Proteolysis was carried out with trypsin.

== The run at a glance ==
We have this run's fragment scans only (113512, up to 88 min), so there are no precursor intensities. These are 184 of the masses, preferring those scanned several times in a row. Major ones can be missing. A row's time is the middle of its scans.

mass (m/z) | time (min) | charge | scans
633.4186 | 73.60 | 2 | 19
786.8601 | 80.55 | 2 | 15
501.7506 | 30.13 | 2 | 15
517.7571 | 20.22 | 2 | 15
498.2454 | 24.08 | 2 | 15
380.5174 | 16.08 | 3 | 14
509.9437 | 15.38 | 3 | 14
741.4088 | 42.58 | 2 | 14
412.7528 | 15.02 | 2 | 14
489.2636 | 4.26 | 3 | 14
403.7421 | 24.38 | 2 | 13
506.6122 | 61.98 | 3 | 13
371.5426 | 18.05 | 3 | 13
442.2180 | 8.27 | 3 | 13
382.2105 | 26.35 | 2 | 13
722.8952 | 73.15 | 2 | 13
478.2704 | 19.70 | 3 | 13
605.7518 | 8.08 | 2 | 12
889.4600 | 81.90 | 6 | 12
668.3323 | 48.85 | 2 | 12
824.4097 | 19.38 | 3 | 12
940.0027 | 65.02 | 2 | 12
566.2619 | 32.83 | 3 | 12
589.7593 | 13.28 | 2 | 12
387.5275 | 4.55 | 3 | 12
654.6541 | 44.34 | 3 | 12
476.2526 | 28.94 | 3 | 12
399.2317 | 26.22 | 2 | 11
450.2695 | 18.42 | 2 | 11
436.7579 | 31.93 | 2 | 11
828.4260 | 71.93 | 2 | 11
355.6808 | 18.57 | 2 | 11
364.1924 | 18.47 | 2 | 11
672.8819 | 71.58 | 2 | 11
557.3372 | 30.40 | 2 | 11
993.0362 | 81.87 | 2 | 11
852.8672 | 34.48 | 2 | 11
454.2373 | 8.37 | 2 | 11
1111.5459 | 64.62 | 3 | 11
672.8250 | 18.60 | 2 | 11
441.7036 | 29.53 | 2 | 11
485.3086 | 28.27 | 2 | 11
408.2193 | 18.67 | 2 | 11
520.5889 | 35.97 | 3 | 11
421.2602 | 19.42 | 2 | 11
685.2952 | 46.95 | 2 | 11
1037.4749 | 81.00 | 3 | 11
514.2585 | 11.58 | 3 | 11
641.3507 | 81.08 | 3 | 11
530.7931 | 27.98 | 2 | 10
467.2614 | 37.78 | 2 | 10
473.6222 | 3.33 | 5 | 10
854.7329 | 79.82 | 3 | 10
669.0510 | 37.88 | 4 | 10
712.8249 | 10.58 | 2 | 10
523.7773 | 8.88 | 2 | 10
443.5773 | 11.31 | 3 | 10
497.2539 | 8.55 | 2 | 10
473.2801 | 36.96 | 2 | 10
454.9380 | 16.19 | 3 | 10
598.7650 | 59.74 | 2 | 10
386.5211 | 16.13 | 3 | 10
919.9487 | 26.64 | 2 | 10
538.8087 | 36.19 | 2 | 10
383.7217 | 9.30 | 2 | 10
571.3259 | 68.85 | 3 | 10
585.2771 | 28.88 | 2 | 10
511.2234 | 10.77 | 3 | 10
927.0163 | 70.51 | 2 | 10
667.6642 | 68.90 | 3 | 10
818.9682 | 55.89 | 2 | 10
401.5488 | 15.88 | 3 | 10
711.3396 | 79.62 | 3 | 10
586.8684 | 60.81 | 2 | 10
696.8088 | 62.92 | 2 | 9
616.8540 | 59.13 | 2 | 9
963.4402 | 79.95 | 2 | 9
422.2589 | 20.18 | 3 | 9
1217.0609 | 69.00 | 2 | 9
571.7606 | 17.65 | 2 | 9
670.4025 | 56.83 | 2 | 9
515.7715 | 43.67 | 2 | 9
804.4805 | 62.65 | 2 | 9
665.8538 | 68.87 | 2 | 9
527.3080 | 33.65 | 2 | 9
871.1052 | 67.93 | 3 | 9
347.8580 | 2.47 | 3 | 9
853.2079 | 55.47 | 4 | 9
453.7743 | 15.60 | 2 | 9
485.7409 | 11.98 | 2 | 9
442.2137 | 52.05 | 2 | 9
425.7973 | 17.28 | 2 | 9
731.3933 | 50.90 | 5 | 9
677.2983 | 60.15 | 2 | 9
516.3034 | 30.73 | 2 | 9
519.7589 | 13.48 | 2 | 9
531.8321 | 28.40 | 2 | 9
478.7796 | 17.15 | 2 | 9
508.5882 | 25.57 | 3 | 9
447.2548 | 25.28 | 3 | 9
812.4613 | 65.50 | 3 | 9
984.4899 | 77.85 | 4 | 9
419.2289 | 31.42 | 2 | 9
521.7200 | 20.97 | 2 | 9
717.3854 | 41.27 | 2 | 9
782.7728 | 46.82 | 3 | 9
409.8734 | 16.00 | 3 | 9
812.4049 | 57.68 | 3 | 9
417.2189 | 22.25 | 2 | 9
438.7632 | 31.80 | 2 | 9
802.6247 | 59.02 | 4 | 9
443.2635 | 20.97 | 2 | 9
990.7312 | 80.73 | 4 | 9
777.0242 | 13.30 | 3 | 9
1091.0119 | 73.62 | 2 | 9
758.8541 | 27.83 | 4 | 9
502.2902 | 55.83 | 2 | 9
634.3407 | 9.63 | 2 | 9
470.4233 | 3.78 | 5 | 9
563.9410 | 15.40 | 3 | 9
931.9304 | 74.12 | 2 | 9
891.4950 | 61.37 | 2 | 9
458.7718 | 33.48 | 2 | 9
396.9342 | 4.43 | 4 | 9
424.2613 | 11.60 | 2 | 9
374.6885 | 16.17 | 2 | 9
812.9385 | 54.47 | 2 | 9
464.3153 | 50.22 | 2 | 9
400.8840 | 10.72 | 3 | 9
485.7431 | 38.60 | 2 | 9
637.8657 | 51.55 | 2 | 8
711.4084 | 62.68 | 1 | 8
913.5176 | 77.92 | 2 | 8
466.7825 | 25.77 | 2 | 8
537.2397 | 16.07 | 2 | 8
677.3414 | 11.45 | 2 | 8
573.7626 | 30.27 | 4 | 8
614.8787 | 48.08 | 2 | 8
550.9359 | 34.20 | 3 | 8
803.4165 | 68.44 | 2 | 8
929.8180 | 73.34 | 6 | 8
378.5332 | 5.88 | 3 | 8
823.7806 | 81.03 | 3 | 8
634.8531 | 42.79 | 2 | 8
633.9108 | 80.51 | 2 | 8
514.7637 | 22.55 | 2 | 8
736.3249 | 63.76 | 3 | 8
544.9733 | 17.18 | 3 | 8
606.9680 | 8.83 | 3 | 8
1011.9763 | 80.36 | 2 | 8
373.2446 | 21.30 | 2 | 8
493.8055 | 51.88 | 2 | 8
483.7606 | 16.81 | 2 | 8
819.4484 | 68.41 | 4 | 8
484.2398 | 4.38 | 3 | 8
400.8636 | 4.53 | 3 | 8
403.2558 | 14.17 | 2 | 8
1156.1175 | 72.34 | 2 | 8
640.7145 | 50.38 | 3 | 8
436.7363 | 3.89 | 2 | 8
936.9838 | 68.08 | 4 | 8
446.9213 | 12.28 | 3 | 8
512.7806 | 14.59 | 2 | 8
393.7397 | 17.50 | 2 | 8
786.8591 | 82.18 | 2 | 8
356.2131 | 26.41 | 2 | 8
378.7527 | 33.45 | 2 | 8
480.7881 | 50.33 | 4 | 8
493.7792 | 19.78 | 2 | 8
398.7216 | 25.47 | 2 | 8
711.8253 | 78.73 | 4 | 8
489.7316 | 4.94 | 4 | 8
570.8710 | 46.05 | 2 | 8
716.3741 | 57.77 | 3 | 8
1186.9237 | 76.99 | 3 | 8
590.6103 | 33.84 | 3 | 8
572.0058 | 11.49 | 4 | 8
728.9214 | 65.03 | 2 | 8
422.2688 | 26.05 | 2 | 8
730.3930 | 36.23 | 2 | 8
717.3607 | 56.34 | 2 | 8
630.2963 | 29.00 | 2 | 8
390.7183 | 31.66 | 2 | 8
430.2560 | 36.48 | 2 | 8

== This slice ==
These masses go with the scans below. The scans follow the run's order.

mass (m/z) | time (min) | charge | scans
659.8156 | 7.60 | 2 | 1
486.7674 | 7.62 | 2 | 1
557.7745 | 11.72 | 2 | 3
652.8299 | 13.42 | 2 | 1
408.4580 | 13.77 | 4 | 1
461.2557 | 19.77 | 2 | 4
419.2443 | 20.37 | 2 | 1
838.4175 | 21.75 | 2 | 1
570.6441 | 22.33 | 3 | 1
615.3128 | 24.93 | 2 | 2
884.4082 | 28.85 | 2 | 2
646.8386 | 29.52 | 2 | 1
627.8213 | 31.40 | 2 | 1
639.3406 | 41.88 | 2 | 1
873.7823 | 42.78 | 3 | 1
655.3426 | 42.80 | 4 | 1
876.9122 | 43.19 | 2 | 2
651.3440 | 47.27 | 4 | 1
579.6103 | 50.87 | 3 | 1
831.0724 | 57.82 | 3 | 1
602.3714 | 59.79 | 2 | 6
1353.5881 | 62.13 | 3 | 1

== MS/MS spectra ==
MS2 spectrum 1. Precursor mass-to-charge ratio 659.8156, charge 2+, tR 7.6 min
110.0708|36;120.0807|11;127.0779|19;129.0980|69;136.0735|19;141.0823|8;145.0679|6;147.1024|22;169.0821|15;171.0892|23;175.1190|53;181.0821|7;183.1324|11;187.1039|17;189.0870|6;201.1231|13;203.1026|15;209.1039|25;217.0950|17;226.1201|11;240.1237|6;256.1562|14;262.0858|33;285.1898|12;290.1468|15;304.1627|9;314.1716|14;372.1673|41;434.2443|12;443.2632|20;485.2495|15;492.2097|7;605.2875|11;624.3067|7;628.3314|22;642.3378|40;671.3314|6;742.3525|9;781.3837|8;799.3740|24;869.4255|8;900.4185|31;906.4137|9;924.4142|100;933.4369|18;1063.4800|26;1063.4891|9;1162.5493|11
Marked peaks: y1 (175.12) | y2 (290.15) | y4 (492.21) | y5 (605.29) | y6 (742.35) | y7 (799.37) | y8 (900.42) | y9 (1063.48) | y10 (1162.55) | H immonium (110.07) | Y immonium (136.07)
Hits:
1. GVVYTGHLSDDR | 90%

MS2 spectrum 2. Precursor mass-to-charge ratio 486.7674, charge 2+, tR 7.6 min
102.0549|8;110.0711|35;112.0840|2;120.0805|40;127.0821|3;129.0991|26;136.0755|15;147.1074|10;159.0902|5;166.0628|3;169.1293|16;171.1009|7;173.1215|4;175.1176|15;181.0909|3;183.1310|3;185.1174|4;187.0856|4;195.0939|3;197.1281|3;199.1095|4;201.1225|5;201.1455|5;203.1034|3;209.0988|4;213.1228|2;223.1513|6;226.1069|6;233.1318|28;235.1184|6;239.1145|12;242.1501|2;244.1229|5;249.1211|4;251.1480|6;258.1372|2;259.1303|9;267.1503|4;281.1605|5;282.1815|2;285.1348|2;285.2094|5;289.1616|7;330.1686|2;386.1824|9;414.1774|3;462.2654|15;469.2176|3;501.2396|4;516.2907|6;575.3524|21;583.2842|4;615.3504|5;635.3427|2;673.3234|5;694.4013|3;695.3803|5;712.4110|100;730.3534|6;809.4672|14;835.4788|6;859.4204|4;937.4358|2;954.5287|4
Marked peaks: y1 (175.12) | y4 (462.27) | y5 (575.35) | y6 (712.41) | y7 (809.47) | y6-H2O (694.40) | y6-NH3 (695.38) | a2 (233.13) | int. PH (235.12) | H immonium (110.07) | Y immonium (136.08)
Hits:
1. YPHLTSVR | 99%

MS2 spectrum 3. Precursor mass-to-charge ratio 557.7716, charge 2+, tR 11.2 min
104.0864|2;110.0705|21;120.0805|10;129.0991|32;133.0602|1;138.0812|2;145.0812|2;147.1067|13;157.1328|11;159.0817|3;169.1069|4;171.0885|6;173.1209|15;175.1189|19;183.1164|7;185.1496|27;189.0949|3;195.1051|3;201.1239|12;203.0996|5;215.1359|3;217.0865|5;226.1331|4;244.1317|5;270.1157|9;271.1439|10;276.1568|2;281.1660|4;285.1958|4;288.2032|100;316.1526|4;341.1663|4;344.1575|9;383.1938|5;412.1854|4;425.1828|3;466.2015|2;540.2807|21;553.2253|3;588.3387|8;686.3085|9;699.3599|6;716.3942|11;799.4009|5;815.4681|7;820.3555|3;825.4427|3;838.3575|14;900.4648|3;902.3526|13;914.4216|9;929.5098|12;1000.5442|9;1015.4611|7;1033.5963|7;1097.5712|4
Marked peaks: y3 (344.16) | y6 (686.31) | y7 (799.40) | y8 (914.42) | y9 (1015.46) | b2 (201.12) | b3 (316.15) | b2-H2O (183.12) | H immonium (110.07)
Hits:
1. VTDINDISTH | 85%

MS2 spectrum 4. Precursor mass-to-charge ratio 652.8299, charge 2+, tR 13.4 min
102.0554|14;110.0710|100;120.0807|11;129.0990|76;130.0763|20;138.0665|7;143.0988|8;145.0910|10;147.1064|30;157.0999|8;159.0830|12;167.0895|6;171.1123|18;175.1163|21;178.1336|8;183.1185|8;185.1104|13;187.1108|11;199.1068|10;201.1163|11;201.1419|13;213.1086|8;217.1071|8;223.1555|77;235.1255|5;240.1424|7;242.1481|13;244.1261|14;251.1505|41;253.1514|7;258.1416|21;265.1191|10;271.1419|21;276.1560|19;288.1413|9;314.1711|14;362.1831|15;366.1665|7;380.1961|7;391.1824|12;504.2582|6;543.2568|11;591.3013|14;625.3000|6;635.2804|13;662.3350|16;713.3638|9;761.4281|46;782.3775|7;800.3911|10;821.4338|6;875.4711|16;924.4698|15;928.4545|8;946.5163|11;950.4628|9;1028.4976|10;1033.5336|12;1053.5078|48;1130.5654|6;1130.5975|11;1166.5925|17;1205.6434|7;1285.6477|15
Marked peaks: y2 (276.16) | y3 (391.18) | y5 (591.30) | y6 (662.34) | y8 (924.47) | y9 (1053.51) | y10 (1166.59) | b2 (251.15) | b3 (380.20) | b4 (543.26) | b6 (713.36) | b7 (800.39) | b9 (1028.50) | y2-H2O (258.14) | b3-H2O (362.18) | b7-H2O (782.38) | a2 (223.16) | int. VA (171.11) | E immonium (102.06) | H immonium (110.07)
Hits:
1. HIEYVASLDEK via the M+1 peak | 99%

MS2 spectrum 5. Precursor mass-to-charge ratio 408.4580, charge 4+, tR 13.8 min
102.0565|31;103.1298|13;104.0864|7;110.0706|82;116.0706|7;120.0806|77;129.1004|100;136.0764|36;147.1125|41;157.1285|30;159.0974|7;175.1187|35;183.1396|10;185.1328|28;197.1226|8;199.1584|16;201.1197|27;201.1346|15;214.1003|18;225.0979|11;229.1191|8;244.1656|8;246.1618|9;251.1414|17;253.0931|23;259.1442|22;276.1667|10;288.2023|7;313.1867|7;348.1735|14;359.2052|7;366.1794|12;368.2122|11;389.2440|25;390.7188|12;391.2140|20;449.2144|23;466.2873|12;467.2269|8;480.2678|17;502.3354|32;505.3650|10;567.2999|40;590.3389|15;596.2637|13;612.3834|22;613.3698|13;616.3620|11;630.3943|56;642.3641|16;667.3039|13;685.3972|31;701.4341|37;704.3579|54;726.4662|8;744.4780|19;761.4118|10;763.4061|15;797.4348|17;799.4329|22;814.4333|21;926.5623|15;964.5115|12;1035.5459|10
Marked peaks: y1 (175.12) | y4 (480.27) | y5 (567.30) | y6 (704.36) | y8 (964.51) | y9 (1035.55) | b2 (253.09) | b3 (366.18) | b4 (467.23) | b5 (596.26) | b6 (667.30) | y7-H2O (799.43) | b4-H2O (449.21) | a2 (225.10) | E immonium (102.06) | H immonium (110.07) | F immonium (120.08)
Hits:
1. HDLTEAFLHSHPAR | 99%

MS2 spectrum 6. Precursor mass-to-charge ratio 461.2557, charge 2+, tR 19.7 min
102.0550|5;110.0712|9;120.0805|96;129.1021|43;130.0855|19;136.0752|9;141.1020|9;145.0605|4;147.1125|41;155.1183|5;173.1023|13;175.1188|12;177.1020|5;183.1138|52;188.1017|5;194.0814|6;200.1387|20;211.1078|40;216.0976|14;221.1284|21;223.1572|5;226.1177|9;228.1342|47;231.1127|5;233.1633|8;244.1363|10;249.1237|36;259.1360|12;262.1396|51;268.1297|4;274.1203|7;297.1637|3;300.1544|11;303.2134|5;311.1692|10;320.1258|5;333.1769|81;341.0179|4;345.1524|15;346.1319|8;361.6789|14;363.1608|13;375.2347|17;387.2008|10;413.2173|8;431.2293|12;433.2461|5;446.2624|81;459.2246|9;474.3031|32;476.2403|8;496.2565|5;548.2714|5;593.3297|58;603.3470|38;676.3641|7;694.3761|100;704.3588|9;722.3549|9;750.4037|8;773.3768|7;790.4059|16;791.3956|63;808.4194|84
Marked peaks: y1 (147.11) | y2 (262.14) | y3 (333.18) | y4 (446.26) | y5 (593.33) | y6 (694.38) | y7 (808.42) | b2 (228.13) | y1-H2O (129.10) | y1-NH3 (130.09) | y6-H2O (676.36) | y7-H2O (790.41) | y7-NH3 (791.40) | b2-NH3 (211.11) | b3-H2O (311.17) | b4-NH3 (459.22) | a2 (200.14) | int. NT-CO (188.10) | int. NT (216.10) | int. TF-CO (221.13) | int. TF-H2O (231.11) | int. TF (249.12) | int. LAD (300.15) | int. TFLA (433.25) | F immonium (120.08)
Hits:
1. LNTFLADK | 99%

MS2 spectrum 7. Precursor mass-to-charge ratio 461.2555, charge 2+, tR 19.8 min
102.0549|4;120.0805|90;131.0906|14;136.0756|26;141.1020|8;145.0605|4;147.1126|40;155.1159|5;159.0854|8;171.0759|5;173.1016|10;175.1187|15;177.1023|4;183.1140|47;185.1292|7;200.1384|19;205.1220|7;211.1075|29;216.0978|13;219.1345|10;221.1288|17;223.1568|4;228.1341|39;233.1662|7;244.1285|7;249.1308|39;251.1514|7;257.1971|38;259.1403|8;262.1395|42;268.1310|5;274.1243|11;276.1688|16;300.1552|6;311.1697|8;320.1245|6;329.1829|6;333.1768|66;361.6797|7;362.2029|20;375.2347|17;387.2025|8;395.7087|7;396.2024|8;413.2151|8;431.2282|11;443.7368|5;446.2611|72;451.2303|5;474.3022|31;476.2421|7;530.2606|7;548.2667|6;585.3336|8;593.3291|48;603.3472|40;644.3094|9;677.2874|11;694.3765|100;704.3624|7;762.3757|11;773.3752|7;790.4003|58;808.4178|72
Same precursor as scan 6 and at about the same time. Shared peaks include scan 6's b2, y1, y2, y3, y4, y5, y6 and y7.
Marked peaks: y1 (147.11) | y2 (262.14) | y3 (333.18) | y4 (446.26) | y5 (593.33) | y6 (694.38) | y7 (808.42) | b2 (228.13) | b3 (329.18) | y2-H2O (244.13) | y7-H2O^2 (395.71) | y7-NH3^2 (396.20) | b2-NH3 (211.11) | b3-H2O (311.17) | a2 (200.14) | int. LA (185.13) | int. NT (216.10) | int. LAD (300.16) | F immonium (120.08)
Hits:
1. LNTFLADK | 99%

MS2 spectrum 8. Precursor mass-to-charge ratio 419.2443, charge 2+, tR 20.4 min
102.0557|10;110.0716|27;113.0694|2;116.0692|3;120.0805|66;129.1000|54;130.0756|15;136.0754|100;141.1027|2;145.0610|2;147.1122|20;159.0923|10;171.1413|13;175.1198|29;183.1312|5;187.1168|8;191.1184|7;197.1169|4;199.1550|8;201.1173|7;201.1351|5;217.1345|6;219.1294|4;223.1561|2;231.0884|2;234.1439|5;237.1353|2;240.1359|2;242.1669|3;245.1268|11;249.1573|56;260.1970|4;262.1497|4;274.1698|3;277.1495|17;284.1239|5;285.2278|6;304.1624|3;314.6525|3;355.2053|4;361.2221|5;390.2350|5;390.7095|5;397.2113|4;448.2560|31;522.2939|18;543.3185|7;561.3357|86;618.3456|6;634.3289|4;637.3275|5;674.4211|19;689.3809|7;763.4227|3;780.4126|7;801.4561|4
Marked peaks: y1 (175.12) | y2 (262.15) | y3 (361.22) | y4 (448.26) | y5 (561.34) | y6 (674.42) | b2 (277.15) | b3 (390.24) | y2-NH3 (245.13) | y5-H2O (543.32) | a2 (249.16) | Y immonium (136.08)
Hits:
1. YLLSVSR | 95%

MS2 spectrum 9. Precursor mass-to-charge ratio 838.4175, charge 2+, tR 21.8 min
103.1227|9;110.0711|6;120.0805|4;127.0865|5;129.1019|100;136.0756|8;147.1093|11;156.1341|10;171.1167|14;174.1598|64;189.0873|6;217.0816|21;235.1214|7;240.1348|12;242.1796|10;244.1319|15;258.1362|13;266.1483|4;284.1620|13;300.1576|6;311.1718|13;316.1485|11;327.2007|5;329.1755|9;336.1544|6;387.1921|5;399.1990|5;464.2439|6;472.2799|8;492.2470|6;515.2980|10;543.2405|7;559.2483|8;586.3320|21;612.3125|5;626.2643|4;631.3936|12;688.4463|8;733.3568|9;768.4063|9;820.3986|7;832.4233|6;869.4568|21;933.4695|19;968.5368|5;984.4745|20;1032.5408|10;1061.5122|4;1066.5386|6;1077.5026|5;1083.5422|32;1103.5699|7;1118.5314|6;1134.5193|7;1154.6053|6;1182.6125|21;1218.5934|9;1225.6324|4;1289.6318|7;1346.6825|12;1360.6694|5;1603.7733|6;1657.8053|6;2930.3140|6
Marked peaks: y4 (472.28) | y6 (733.36) | y7 (832.42) | y8 (933.47) | y9 (1032.54) | y10 (1103.57) | y11 (1218.59) | y12 (1289.63) | y13 (1360.67) | b2 (217.08) | b3 (316.15) | b4 (387.19) | y1-H2O (129.10) | y9-CH4SO (968.54) | y11-CH4SO (1154.61) | y12-CH4SO (1225.63) | a2 (189.09)
Hits:
1. SEVAADAVTVM[+15.9949]NPDLK | 99%

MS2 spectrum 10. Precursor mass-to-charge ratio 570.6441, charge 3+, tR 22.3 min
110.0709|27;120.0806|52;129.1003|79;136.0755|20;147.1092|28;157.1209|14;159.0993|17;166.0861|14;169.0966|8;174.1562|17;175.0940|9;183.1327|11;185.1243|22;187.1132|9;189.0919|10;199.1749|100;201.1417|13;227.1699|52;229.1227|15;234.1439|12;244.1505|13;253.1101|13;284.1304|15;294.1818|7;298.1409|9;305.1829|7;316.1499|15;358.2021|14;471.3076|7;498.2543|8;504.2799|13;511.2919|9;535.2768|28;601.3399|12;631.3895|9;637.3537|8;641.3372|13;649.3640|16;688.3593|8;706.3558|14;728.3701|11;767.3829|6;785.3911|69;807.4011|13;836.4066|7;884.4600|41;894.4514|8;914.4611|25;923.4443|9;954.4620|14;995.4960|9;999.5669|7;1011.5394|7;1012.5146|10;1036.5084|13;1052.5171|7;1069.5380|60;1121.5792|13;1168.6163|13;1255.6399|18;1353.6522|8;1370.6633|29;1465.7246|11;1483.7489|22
Marked peaks: y2 (234.14) | y3 (305.18) | y5 (504.28) | y6 (641.34) | y7 (728.37) | y8 (785.39) | y9 (884.46) | y10 (1012.51) | y11 (1069.54) | y11^2 (535.28) | y12 (1168.62) | y13 (1255.64) | y14 (1370.66) | y15 (1483.75) | y8-H2O (767.38) | y10-NH3 (995.50) | y10-NH3^2 (498.25) | y11-NH3 (1052.52) | y14-NH3 (1353.65) | y15-H2O (1465.72) | int. IDS-H2O (298.14) | int. IDS (316.15) | H immonium (110.07)
Hits:
1. LLIDSVGQVGSHAQASK | 99%

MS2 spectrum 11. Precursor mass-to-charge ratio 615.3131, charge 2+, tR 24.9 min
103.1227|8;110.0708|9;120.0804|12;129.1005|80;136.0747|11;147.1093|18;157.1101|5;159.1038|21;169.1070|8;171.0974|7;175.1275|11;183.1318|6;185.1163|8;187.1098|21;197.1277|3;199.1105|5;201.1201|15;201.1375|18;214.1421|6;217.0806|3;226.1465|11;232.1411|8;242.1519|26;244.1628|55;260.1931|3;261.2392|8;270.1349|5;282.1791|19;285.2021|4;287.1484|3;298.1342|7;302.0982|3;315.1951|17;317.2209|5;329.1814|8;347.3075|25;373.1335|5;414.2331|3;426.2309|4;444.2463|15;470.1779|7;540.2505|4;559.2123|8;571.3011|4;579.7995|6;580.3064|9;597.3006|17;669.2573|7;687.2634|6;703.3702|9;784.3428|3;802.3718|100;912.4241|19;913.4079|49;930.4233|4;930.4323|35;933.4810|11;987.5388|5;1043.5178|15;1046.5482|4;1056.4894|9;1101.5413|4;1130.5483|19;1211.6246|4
Marked peaks: y2 (244.16) | y4 (444.25) | y7 (802.37) | y8 (930.43) | y9 (1043.52) | y10 (1130.55) | b2 (187.11) | y4-H2O (426.23) | y8-H2O (912.42) | y8-NH3 (913.41) | b3-H2O (282.18) | b5-NH3 (597.30) | int. IQ (242.15) | int. GDE (302.10) | int. SIQ (329.18) | int. GDEA (373.13)
Hits:
1. VSIQWGDEAPK | 99%

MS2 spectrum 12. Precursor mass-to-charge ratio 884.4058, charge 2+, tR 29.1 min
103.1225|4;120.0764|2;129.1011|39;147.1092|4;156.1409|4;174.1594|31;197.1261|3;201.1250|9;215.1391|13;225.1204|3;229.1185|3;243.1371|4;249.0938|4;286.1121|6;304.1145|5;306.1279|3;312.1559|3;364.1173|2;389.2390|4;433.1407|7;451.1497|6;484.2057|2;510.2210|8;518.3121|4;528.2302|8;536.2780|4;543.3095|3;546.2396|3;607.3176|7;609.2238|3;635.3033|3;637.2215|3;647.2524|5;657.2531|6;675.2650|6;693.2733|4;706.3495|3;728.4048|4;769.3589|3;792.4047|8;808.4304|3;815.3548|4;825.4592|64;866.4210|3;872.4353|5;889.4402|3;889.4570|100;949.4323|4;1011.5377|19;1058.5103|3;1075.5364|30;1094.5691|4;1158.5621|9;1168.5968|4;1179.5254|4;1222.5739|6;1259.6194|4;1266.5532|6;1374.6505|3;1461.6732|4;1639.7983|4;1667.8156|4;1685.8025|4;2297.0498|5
Marked peaks: y4 (536.28) | y5 (607.32) | y7 (792.40) | y8 (889.46) | y9 (1075.54) | y10 (1222.57) | b2 (243.14) | b5 (546.24) | b6 (693.27) | y7-CH4SO (728.40) | y8-CH4SO (825.46) | y8-NH3 (872.44) | y9-CH4SO (1011.54) | y9-NH3 (1058.51) | y11-CH4SO (1259.62) | y12-CH4SO (1374.65) | y13-CH4SO (1461.67) | b2-H2O (225.12) | b3-H2O (312.16) | b5-H2O (528.23) | b6-H2O (675.27) | b7-CH4SO (815.35) | a2 (215.14) | int. SDT (304.11) | int. DTM[+15.9949] (364.12) | int. SDTM[+15.9949] (451.15)
Hits:
1. EISDTM[+15.9949]WPGQAM[+15.9949]TLR | 99%

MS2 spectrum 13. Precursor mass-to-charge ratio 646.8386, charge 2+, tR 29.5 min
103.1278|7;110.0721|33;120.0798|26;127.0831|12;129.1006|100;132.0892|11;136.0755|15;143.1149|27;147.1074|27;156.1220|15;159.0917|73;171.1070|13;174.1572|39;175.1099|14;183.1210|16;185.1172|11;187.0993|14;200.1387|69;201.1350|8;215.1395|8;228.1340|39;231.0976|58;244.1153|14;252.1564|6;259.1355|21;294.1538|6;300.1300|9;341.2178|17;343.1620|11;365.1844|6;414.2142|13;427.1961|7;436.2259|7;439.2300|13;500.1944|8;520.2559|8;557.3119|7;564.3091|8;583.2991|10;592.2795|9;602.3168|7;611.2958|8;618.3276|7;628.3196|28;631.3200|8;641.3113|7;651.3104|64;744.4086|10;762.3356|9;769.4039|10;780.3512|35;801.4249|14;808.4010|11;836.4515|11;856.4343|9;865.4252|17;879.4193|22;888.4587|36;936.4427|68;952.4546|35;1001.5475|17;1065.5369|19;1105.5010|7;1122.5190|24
Marked peaks: y3 (365.18) | y4 (436.23) | y7 (808.40) | y8 (865.43) | y9 (952.45) | y10 (1065.54) | b2 (228.13) | b3 (341.22) | y1-H2O (129.10) | y8-CH4SO (801.42) | y9-CH4SO (888.46) | b6-H2O (564.31) | a2 (200.14) | F immonium (120.08)
Hits:
1. NLLSGPQFAAM[+15.9949]K | 99%
Probably mixed in: AVWGVEPDYTR/2 at m/z 646.82, with b4 (414.21) | y3 (439.23) | y5 (651.31) | y6 (780.35) | y7 (879.42) | y8 (936.44) | y9 (1122.52)

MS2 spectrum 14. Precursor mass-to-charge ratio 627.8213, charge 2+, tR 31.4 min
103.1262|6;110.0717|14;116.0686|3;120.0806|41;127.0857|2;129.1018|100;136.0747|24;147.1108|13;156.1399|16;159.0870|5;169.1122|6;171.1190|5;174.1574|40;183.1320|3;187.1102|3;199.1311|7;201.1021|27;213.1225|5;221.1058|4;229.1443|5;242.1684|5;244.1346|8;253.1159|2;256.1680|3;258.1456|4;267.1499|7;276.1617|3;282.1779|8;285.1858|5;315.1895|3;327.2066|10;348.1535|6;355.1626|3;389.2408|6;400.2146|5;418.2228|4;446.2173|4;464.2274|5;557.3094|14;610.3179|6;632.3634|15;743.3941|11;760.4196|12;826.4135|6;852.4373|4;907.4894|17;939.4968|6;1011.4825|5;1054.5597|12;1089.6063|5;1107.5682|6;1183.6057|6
Marked peaks: y1 (147.11) | y3 (389.24) | y6 (632.36) | y7 (760.42) | y8 (907.49) | y9 (1054.56) | y10 (1183.61) | b3 (348.15) | y1-H2O (129.10) | y2-H2O (258.15) | y7-NH3 (743.39) | F immonium (120.08)
Hits:
1. AEFFQSGVIEK | 99%

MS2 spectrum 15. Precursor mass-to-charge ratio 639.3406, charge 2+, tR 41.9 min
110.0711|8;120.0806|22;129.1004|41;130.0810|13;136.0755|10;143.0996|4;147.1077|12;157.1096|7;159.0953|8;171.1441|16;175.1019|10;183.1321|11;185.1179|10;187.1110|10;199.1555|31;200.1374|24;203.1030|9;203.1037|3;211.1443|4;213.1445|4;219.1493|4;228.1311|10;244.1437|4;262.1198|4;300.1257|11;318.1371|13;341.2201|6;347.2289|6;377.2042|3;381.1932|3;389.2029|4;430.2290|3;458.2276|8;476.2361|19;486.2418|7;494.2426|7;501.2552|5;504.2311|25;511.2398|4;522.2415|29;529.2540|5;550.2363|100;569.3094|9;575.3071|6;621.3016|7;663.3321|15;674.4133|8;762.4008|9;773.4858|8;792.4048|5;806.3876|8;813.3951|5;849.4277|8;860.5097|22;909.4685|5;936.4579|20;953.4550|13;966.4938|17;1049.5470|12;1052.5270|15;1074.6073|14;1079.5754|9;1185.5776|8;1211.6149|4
Marked peaks: y7 (792.40) | y8 (849.43) | y9 (936.46) | y10 (1049.55) | b2 (228.13) | b3 (341.22) | y1-H2O (129.10) | a2 (200.14) | F immonium (120.08)
Hits:
1. NLLSGPQFAAMK via the M+1 peak | 65%

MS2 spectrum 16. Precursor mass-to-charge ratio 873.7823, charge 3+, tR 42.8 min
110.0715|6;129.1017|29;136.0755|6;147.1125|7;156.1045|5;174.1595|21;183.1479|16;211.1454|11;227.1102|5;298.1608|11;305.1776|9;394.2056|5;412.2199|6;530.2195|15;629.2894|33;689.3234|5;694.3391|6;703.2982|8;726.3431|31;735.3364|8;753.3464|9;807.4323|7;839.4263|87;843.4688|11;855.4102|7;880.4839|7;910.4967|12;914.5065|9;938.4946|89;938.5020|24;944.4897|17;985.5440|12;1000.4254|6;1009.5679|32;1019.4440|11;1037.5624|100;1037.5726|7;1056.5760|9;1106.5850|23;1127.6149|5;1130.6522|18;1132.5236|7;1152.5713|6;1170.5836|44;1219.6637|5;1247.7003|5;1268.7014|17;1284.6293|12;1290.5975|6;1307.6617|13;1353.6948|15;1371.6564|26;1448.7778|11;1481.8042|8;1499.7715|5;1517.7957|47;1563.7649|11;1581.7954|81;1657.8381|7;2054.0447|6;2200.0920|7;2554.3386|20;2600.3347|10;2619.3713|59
Marked peaks: y1 (147.11) | y6 (694.34) | y7 (807.43) | y8 (944.49) | y10 (1170.58) | y11 (1284.63) | y12 (1371.66) | y14 (1581.80) | b4 (530.22) | b5 (629.29) | b6 (726.34) | b7 (839.43) | b8 (938.49) | b9 (1037.56) | b11 (1247.70) | b13 (1448.78) | b18 (2054.04) | y1-H2O (129.10) | y8-CH4SO (880.48) | y10-CH4SO (1106.59) | y10-H2O (1152.57) | y12-CH4SO (1307.66) | y14-CH4SO (1517.80) | b15-NH3 (1657.84) | a8 (910.50) | a9 (1009.57) | int. PL-CO (183.15) | int. PL (211.15) | int. PISN (412.22) | H immonium (110.07)
Hits:
1. REEDVPLVVPISNPEHLEM[+15.9949]IGTK via the M+1 peak | 90%

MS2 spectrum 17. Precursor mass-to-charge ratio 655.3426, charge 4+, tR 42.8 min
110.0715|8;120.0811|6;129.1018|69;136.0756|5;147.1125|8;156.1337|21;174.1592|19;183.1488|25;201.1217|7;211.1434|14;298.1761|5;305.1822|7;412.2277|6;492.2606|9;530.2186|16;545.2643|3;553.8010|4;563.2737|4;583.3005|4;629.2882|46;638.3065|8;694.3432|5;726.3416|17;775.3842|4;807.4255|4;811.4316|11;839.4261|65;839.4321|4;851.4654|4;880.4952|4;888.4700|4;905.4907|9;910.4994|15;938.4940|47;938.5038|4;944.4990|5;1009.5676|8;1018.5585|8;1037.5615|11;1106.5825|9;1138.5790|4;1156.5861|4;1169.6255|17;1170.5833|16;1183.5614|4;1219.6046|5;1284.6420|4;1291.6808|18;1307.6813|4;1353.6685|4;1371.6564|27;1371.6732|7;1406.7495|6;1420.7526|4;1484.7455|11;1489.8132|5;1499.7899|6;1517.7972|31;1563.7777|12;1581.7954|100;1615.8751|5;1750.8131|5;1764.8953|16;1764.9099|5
Marked peaks: y1 (147.11) | y3 (305.18) | y6 (694.34) | y7 (807.43) | y10 (1170.58) | y12 (1371.66) | y13 (1484.75) | y14 (1581.80) | b4 (530.22) | b5 (629.29) | b6 (726.34) | b7 (839.43) | b8 (938.49) | b9 (1037.56) | y1-H2O (129.10) | y4-NH3^2 (201.12) | y10-CH4SO (1106.58) | y14-CH4SO (1517.80) | y14-H2O (1563.78) | a7 (811.43) | a8 (910.50) | a9 (1009.57) | int. PL-CO (183.15) | int. PL (211.14) | int. PIS (298.18) | H immonium (110.07)
Hits:
1. REEDVPLVVPISNPEHLEM[+15.9949]IGTK | 99%

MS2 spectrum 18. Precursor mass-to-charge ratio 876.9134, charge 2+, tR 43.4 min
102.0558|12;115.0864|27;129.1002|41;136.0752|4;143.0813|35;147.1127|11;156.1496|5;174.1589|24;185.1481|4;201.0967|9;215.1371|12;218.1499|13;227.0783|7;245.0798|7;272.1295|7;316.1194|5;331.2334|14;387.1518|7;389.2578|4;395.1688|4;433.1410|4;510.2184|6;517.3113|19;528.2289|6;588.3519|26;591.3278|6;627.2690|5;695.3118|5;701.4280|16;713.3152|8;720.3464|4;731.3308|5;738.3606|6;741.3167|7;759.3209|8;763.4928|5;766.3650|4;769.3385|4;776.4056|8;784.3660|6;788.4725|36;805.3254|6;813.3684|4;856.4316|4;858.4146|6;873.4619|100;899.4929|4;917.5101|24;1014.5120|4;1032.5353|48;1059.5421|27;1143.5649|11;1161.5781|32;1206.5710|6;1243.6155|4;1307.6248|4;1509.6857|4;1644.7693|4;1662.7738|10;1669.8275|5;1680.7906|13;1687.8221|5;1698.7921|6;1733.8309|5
Marked peaks: y5 (591.33) | y7 (776.41) | y8 (873.46) | y9 (1059.54) | y10 (1206.57) | y11 (1307.62) | y13 (1509.69) | y8-NH3 (856.43) | b5-H2O (528.23) | a1 (102.06) | a2 (215.14)
Hits:
1. EISDTM[+15.9949]WPGQAMTLR via the M+1 peak | 99%

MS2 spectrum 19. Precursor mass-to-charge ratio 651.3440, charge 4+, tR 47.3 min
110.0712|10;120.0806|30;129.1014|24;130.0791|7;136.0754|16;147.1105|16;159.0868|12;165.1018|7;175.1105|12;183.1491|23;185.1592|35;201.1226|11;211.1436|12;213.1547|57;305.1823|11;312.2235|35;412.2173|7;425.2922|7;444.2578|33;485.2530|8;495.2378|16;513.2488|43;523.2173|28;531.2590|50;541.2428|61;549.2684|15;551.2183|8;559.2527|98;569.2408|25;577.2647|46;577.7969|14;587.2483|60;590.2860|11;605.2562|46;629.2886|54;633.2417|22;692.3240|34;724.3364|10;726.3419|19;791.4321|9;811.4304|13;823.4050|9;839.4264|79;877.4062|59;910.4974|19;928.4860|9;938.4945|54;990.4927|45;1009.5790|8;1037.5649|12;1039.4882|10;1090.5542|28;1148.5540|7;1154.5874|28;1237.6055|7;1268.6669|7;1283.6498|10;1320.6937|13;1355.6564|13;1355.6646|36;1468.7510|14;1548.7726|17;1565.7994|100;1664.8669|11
Against scan 17, this peptide measures about 15.99 Da lighter. Shared peaks include scan 17's b5, b6, b7, b8, b9, y1 and y3. Moved by the same mass: scan 17's y7 to 791.43, y10 to 1154.59, y12 to 1355.66, y13 to 1468.75, y14 to 1565.80.
Marked peaks: y1 (147.11) | y3 (305.18) | y7 (791.43) | y8 (928.49) | y10 (1154.59) | y10^2 (577.80) | y12 (1355.66) | y13 (1468.75) | y14 (1565.80) | y15 (1664.87) | b5 (629.29) | b6 (726.34) | b7 (839.43) | b8 (938.49) | b9 (1037.56) | y1-H2O (129.10) | y4-NH3^2 (201.12) | y14-NH3 (1548.77) | a7 (811.43) | a8 (910.50) | int. PISN (412.22) | H immonium (110.07)
Hits:
1. REEDVPLVVPISNPEHLEMIGTK | 99%

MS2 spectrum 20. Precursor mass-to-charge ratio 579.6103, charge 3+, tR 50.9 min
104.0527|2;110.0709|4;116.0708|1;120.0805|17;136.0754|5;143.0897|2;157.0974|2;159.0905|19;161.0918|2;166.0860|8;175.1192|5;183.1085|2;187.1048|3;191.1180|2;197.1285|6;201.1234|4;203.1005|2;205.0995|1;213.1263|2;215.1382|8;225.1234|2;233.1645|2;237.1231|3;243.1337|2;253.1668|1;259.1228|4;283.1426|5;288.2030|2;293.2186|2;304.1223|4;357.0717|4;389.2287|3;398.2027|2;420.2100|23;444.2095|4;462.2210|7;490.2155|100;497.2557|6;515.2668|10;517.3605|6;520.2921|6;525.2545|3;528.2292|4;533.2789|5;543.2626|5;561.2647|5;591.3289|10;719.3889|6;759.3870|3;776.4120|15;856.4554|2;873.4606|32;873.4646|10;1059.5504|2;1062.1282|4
Marked peaks: y1 (175.12) | y2 (288.20) | y4 (520.29) | y5 (591.33) | y6 (719.39) | y7 (776.41) | y8 (873.46) | y9 (1059.55) | b2 (243.13) | y7-NH3 (759.39) | b2-H2O (225.12) | b5-H2O (528.23) | a2 (215.14) | int. PGQ (283.14) | M immonium (104.05) | W immonium (159.09)
Hits:
1. EISDTMWPGQAMTLR via the M+1 peak | 99%

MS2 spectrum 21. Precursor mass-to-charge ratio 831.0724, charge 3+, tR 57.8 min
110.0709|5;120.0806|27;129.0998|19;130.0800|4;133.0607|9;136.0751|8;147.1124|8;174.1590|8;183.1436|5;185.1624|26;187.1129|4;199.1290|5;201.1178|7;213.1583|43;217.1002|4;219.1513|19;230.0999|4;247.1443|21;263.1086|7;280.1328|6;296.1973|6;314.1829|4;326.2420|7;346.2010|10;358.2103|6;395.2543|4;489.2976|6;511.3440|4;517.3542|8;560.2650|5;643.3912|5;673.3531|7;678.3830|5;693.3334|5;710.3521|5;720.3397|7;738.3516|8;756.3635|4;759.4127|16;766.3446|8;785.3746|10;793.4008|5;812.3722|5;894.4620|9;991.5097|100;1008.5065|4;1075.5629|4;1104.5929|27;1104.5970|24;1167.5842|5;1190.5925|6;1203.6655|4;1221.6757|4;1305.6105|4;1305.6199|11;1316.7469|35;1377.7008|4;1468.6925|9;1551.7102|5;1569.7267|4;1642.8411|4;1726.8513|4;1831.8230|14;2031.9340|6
Marked peaks: y1 (147.11) | y5 (489.30) | y10 (1075.56) | y11 (1190.59) | y12 (1305.62) | y13 (1468.69) | y14 (1569.73) | y14^2 (785.37) | y16 (1831.82) | y18 (2031.93) | b2 (247.14) | y14-H2O (1551.71) | a2 (219.15) | int. KGAT (358.21) | F immonium (120.08) | Y immonium (136.08)
Hits:
1. FVVLTVFDTYDDDDEVKGATIK via the M+1 peak | 90%

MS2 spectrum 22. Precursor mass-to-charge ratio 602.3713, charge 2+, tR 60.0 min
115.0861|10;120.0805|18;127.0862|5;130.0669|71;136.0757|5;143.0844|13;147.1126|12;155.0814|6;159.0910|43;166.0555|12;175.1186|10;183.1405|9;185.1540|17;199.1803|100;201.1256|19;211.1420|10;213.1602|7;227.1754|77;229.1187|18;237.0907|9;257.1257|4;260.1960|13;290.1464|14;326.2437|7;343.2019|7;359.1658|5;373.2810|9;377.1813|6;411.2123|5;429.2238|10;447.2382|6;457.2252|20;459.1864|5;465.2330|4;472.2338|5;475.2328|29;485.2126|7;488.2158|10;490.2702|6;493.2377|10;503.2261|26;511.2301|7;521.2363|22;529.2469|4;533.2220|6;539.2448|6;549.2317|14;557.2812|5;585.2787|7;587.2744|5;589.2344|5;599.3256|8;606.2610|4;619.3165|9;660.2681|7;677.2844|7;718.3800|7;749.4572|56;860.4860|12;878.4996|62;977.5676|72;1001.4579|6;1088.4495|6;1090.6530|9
Marked peaks: y1 (147.11) | y2 (260.20) | y3 (373.28) | y7 (749.46) | y8 (878.50) | y9 (977.57) | y10 (1090.65) | b2 (227.18) | b3 (326.24) | y8-H2O (860.49) | a2 (199.18) | int. LV (213.16) | int. VE (229.12) | int. FGTA (377.18) | F immonium (120.08)
Hits:
1. LLVEFGTAILK | 99%

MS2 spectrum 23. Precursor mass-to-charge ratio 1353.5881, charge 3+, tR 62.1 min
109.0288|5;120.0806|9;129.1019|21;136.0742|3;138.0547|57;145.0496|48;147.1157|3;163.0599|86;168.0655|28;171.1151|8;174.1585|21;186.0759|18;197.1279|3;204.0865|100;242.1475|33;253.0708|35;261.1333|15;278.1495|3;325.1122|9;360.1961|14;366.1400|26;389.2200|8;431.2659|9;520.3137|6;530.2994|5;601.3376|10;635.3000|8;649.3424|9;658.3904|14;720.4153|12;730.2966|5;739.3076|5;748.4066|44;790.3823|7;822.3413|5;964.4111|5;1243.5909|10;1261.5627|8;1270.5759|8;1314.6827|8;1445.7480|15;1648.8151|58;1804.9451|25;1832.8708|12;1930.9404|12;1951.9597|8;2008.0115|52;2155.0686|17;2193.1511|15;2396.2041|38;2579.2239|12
Marked peaks: y1 (147.12) | y4 (431.27) | y6 (658.39) | y13 (1445.75) | y16 (1804.95) | y17 (1951.96) | b2 (171.12) | b3 (242.15) | b4 (389.22) | b6 (649.34) | b7 (748.41) | y1-H2O (129.10) | a7 (720.42) | HexNAc fragment oxonium (138.05) | HexNAc-2H2O oxonium (168.07) | HexNAc-H2O oxonium (186.08) | HexNAc oxonium (204.09) | HexHexNAc oxonium (366.14) | Y0 (2193.15) | Y1 (2396.20) | int. VP (197.13) | int. PYV (360.20) | F immonium (120.08) | Y immonium (136.07)
Hits:
1. GIAFPYVPDN[+1864.6342]NTFVNLGLNK via the M+1 peak | 90%

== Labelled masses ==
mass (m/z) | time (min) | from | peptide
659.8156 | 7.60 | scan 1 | GVVYTGHLSDDR
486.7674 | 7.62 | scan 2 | YPHLTSVR
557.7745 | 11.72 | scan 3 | VTDINDISTH
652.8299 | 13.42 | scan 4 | HIEYVASLDEK via the M+1 peak
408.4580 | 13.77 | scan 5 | HDLTEAFLHSHPAR
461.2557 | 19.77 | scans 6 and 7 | LNTFLADK
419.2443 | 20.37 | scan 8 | YLLSVSR
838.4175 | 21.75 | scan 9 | SEVAADAVTVM[+15.9949]NPDLK
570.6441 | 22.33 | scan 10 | LLIDSVGQVGSHAQASK
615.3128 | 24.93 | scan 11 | VSIQWGDEAPK
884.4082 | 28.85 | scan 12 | EISDTM[+15.9949]WPGQAM[+15.9949]TLR
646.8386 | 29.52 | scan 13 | NLLSGPQFAAM[+15.9949]K
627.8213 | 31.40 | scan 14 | AEFFQSGVIEK
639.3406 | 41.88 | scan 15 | NLLSGPQFAAMK via the M+1 peak (uncertain)
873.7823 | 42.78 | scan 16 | REEDVPLVVPISNPEHLEM[+15.9949]IGTK via the M+1 peak
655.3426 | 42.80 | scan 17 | REEDVPLVVPISNPEHLEM[+15.9949]IGTK
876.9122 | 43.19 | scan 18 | EISDTM[+15.9949]WPGQAMTLR via the M+1 peak
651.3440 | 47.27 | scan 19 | REEDVPLVVPISNPEHLEMIGTK
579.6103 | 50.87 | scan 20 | EISDTMWPGQAMTLR via the M+1 peak
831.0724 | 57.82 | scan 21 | FVVLTVFDTYDDDDEVKGATIK via the M+1 peak
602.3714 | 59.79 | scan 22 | LLVEFGTAILK
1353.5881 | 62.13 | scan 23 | GIAFPYVPDN[+1864.6342]NTFVNLGLNK via the M+1 peak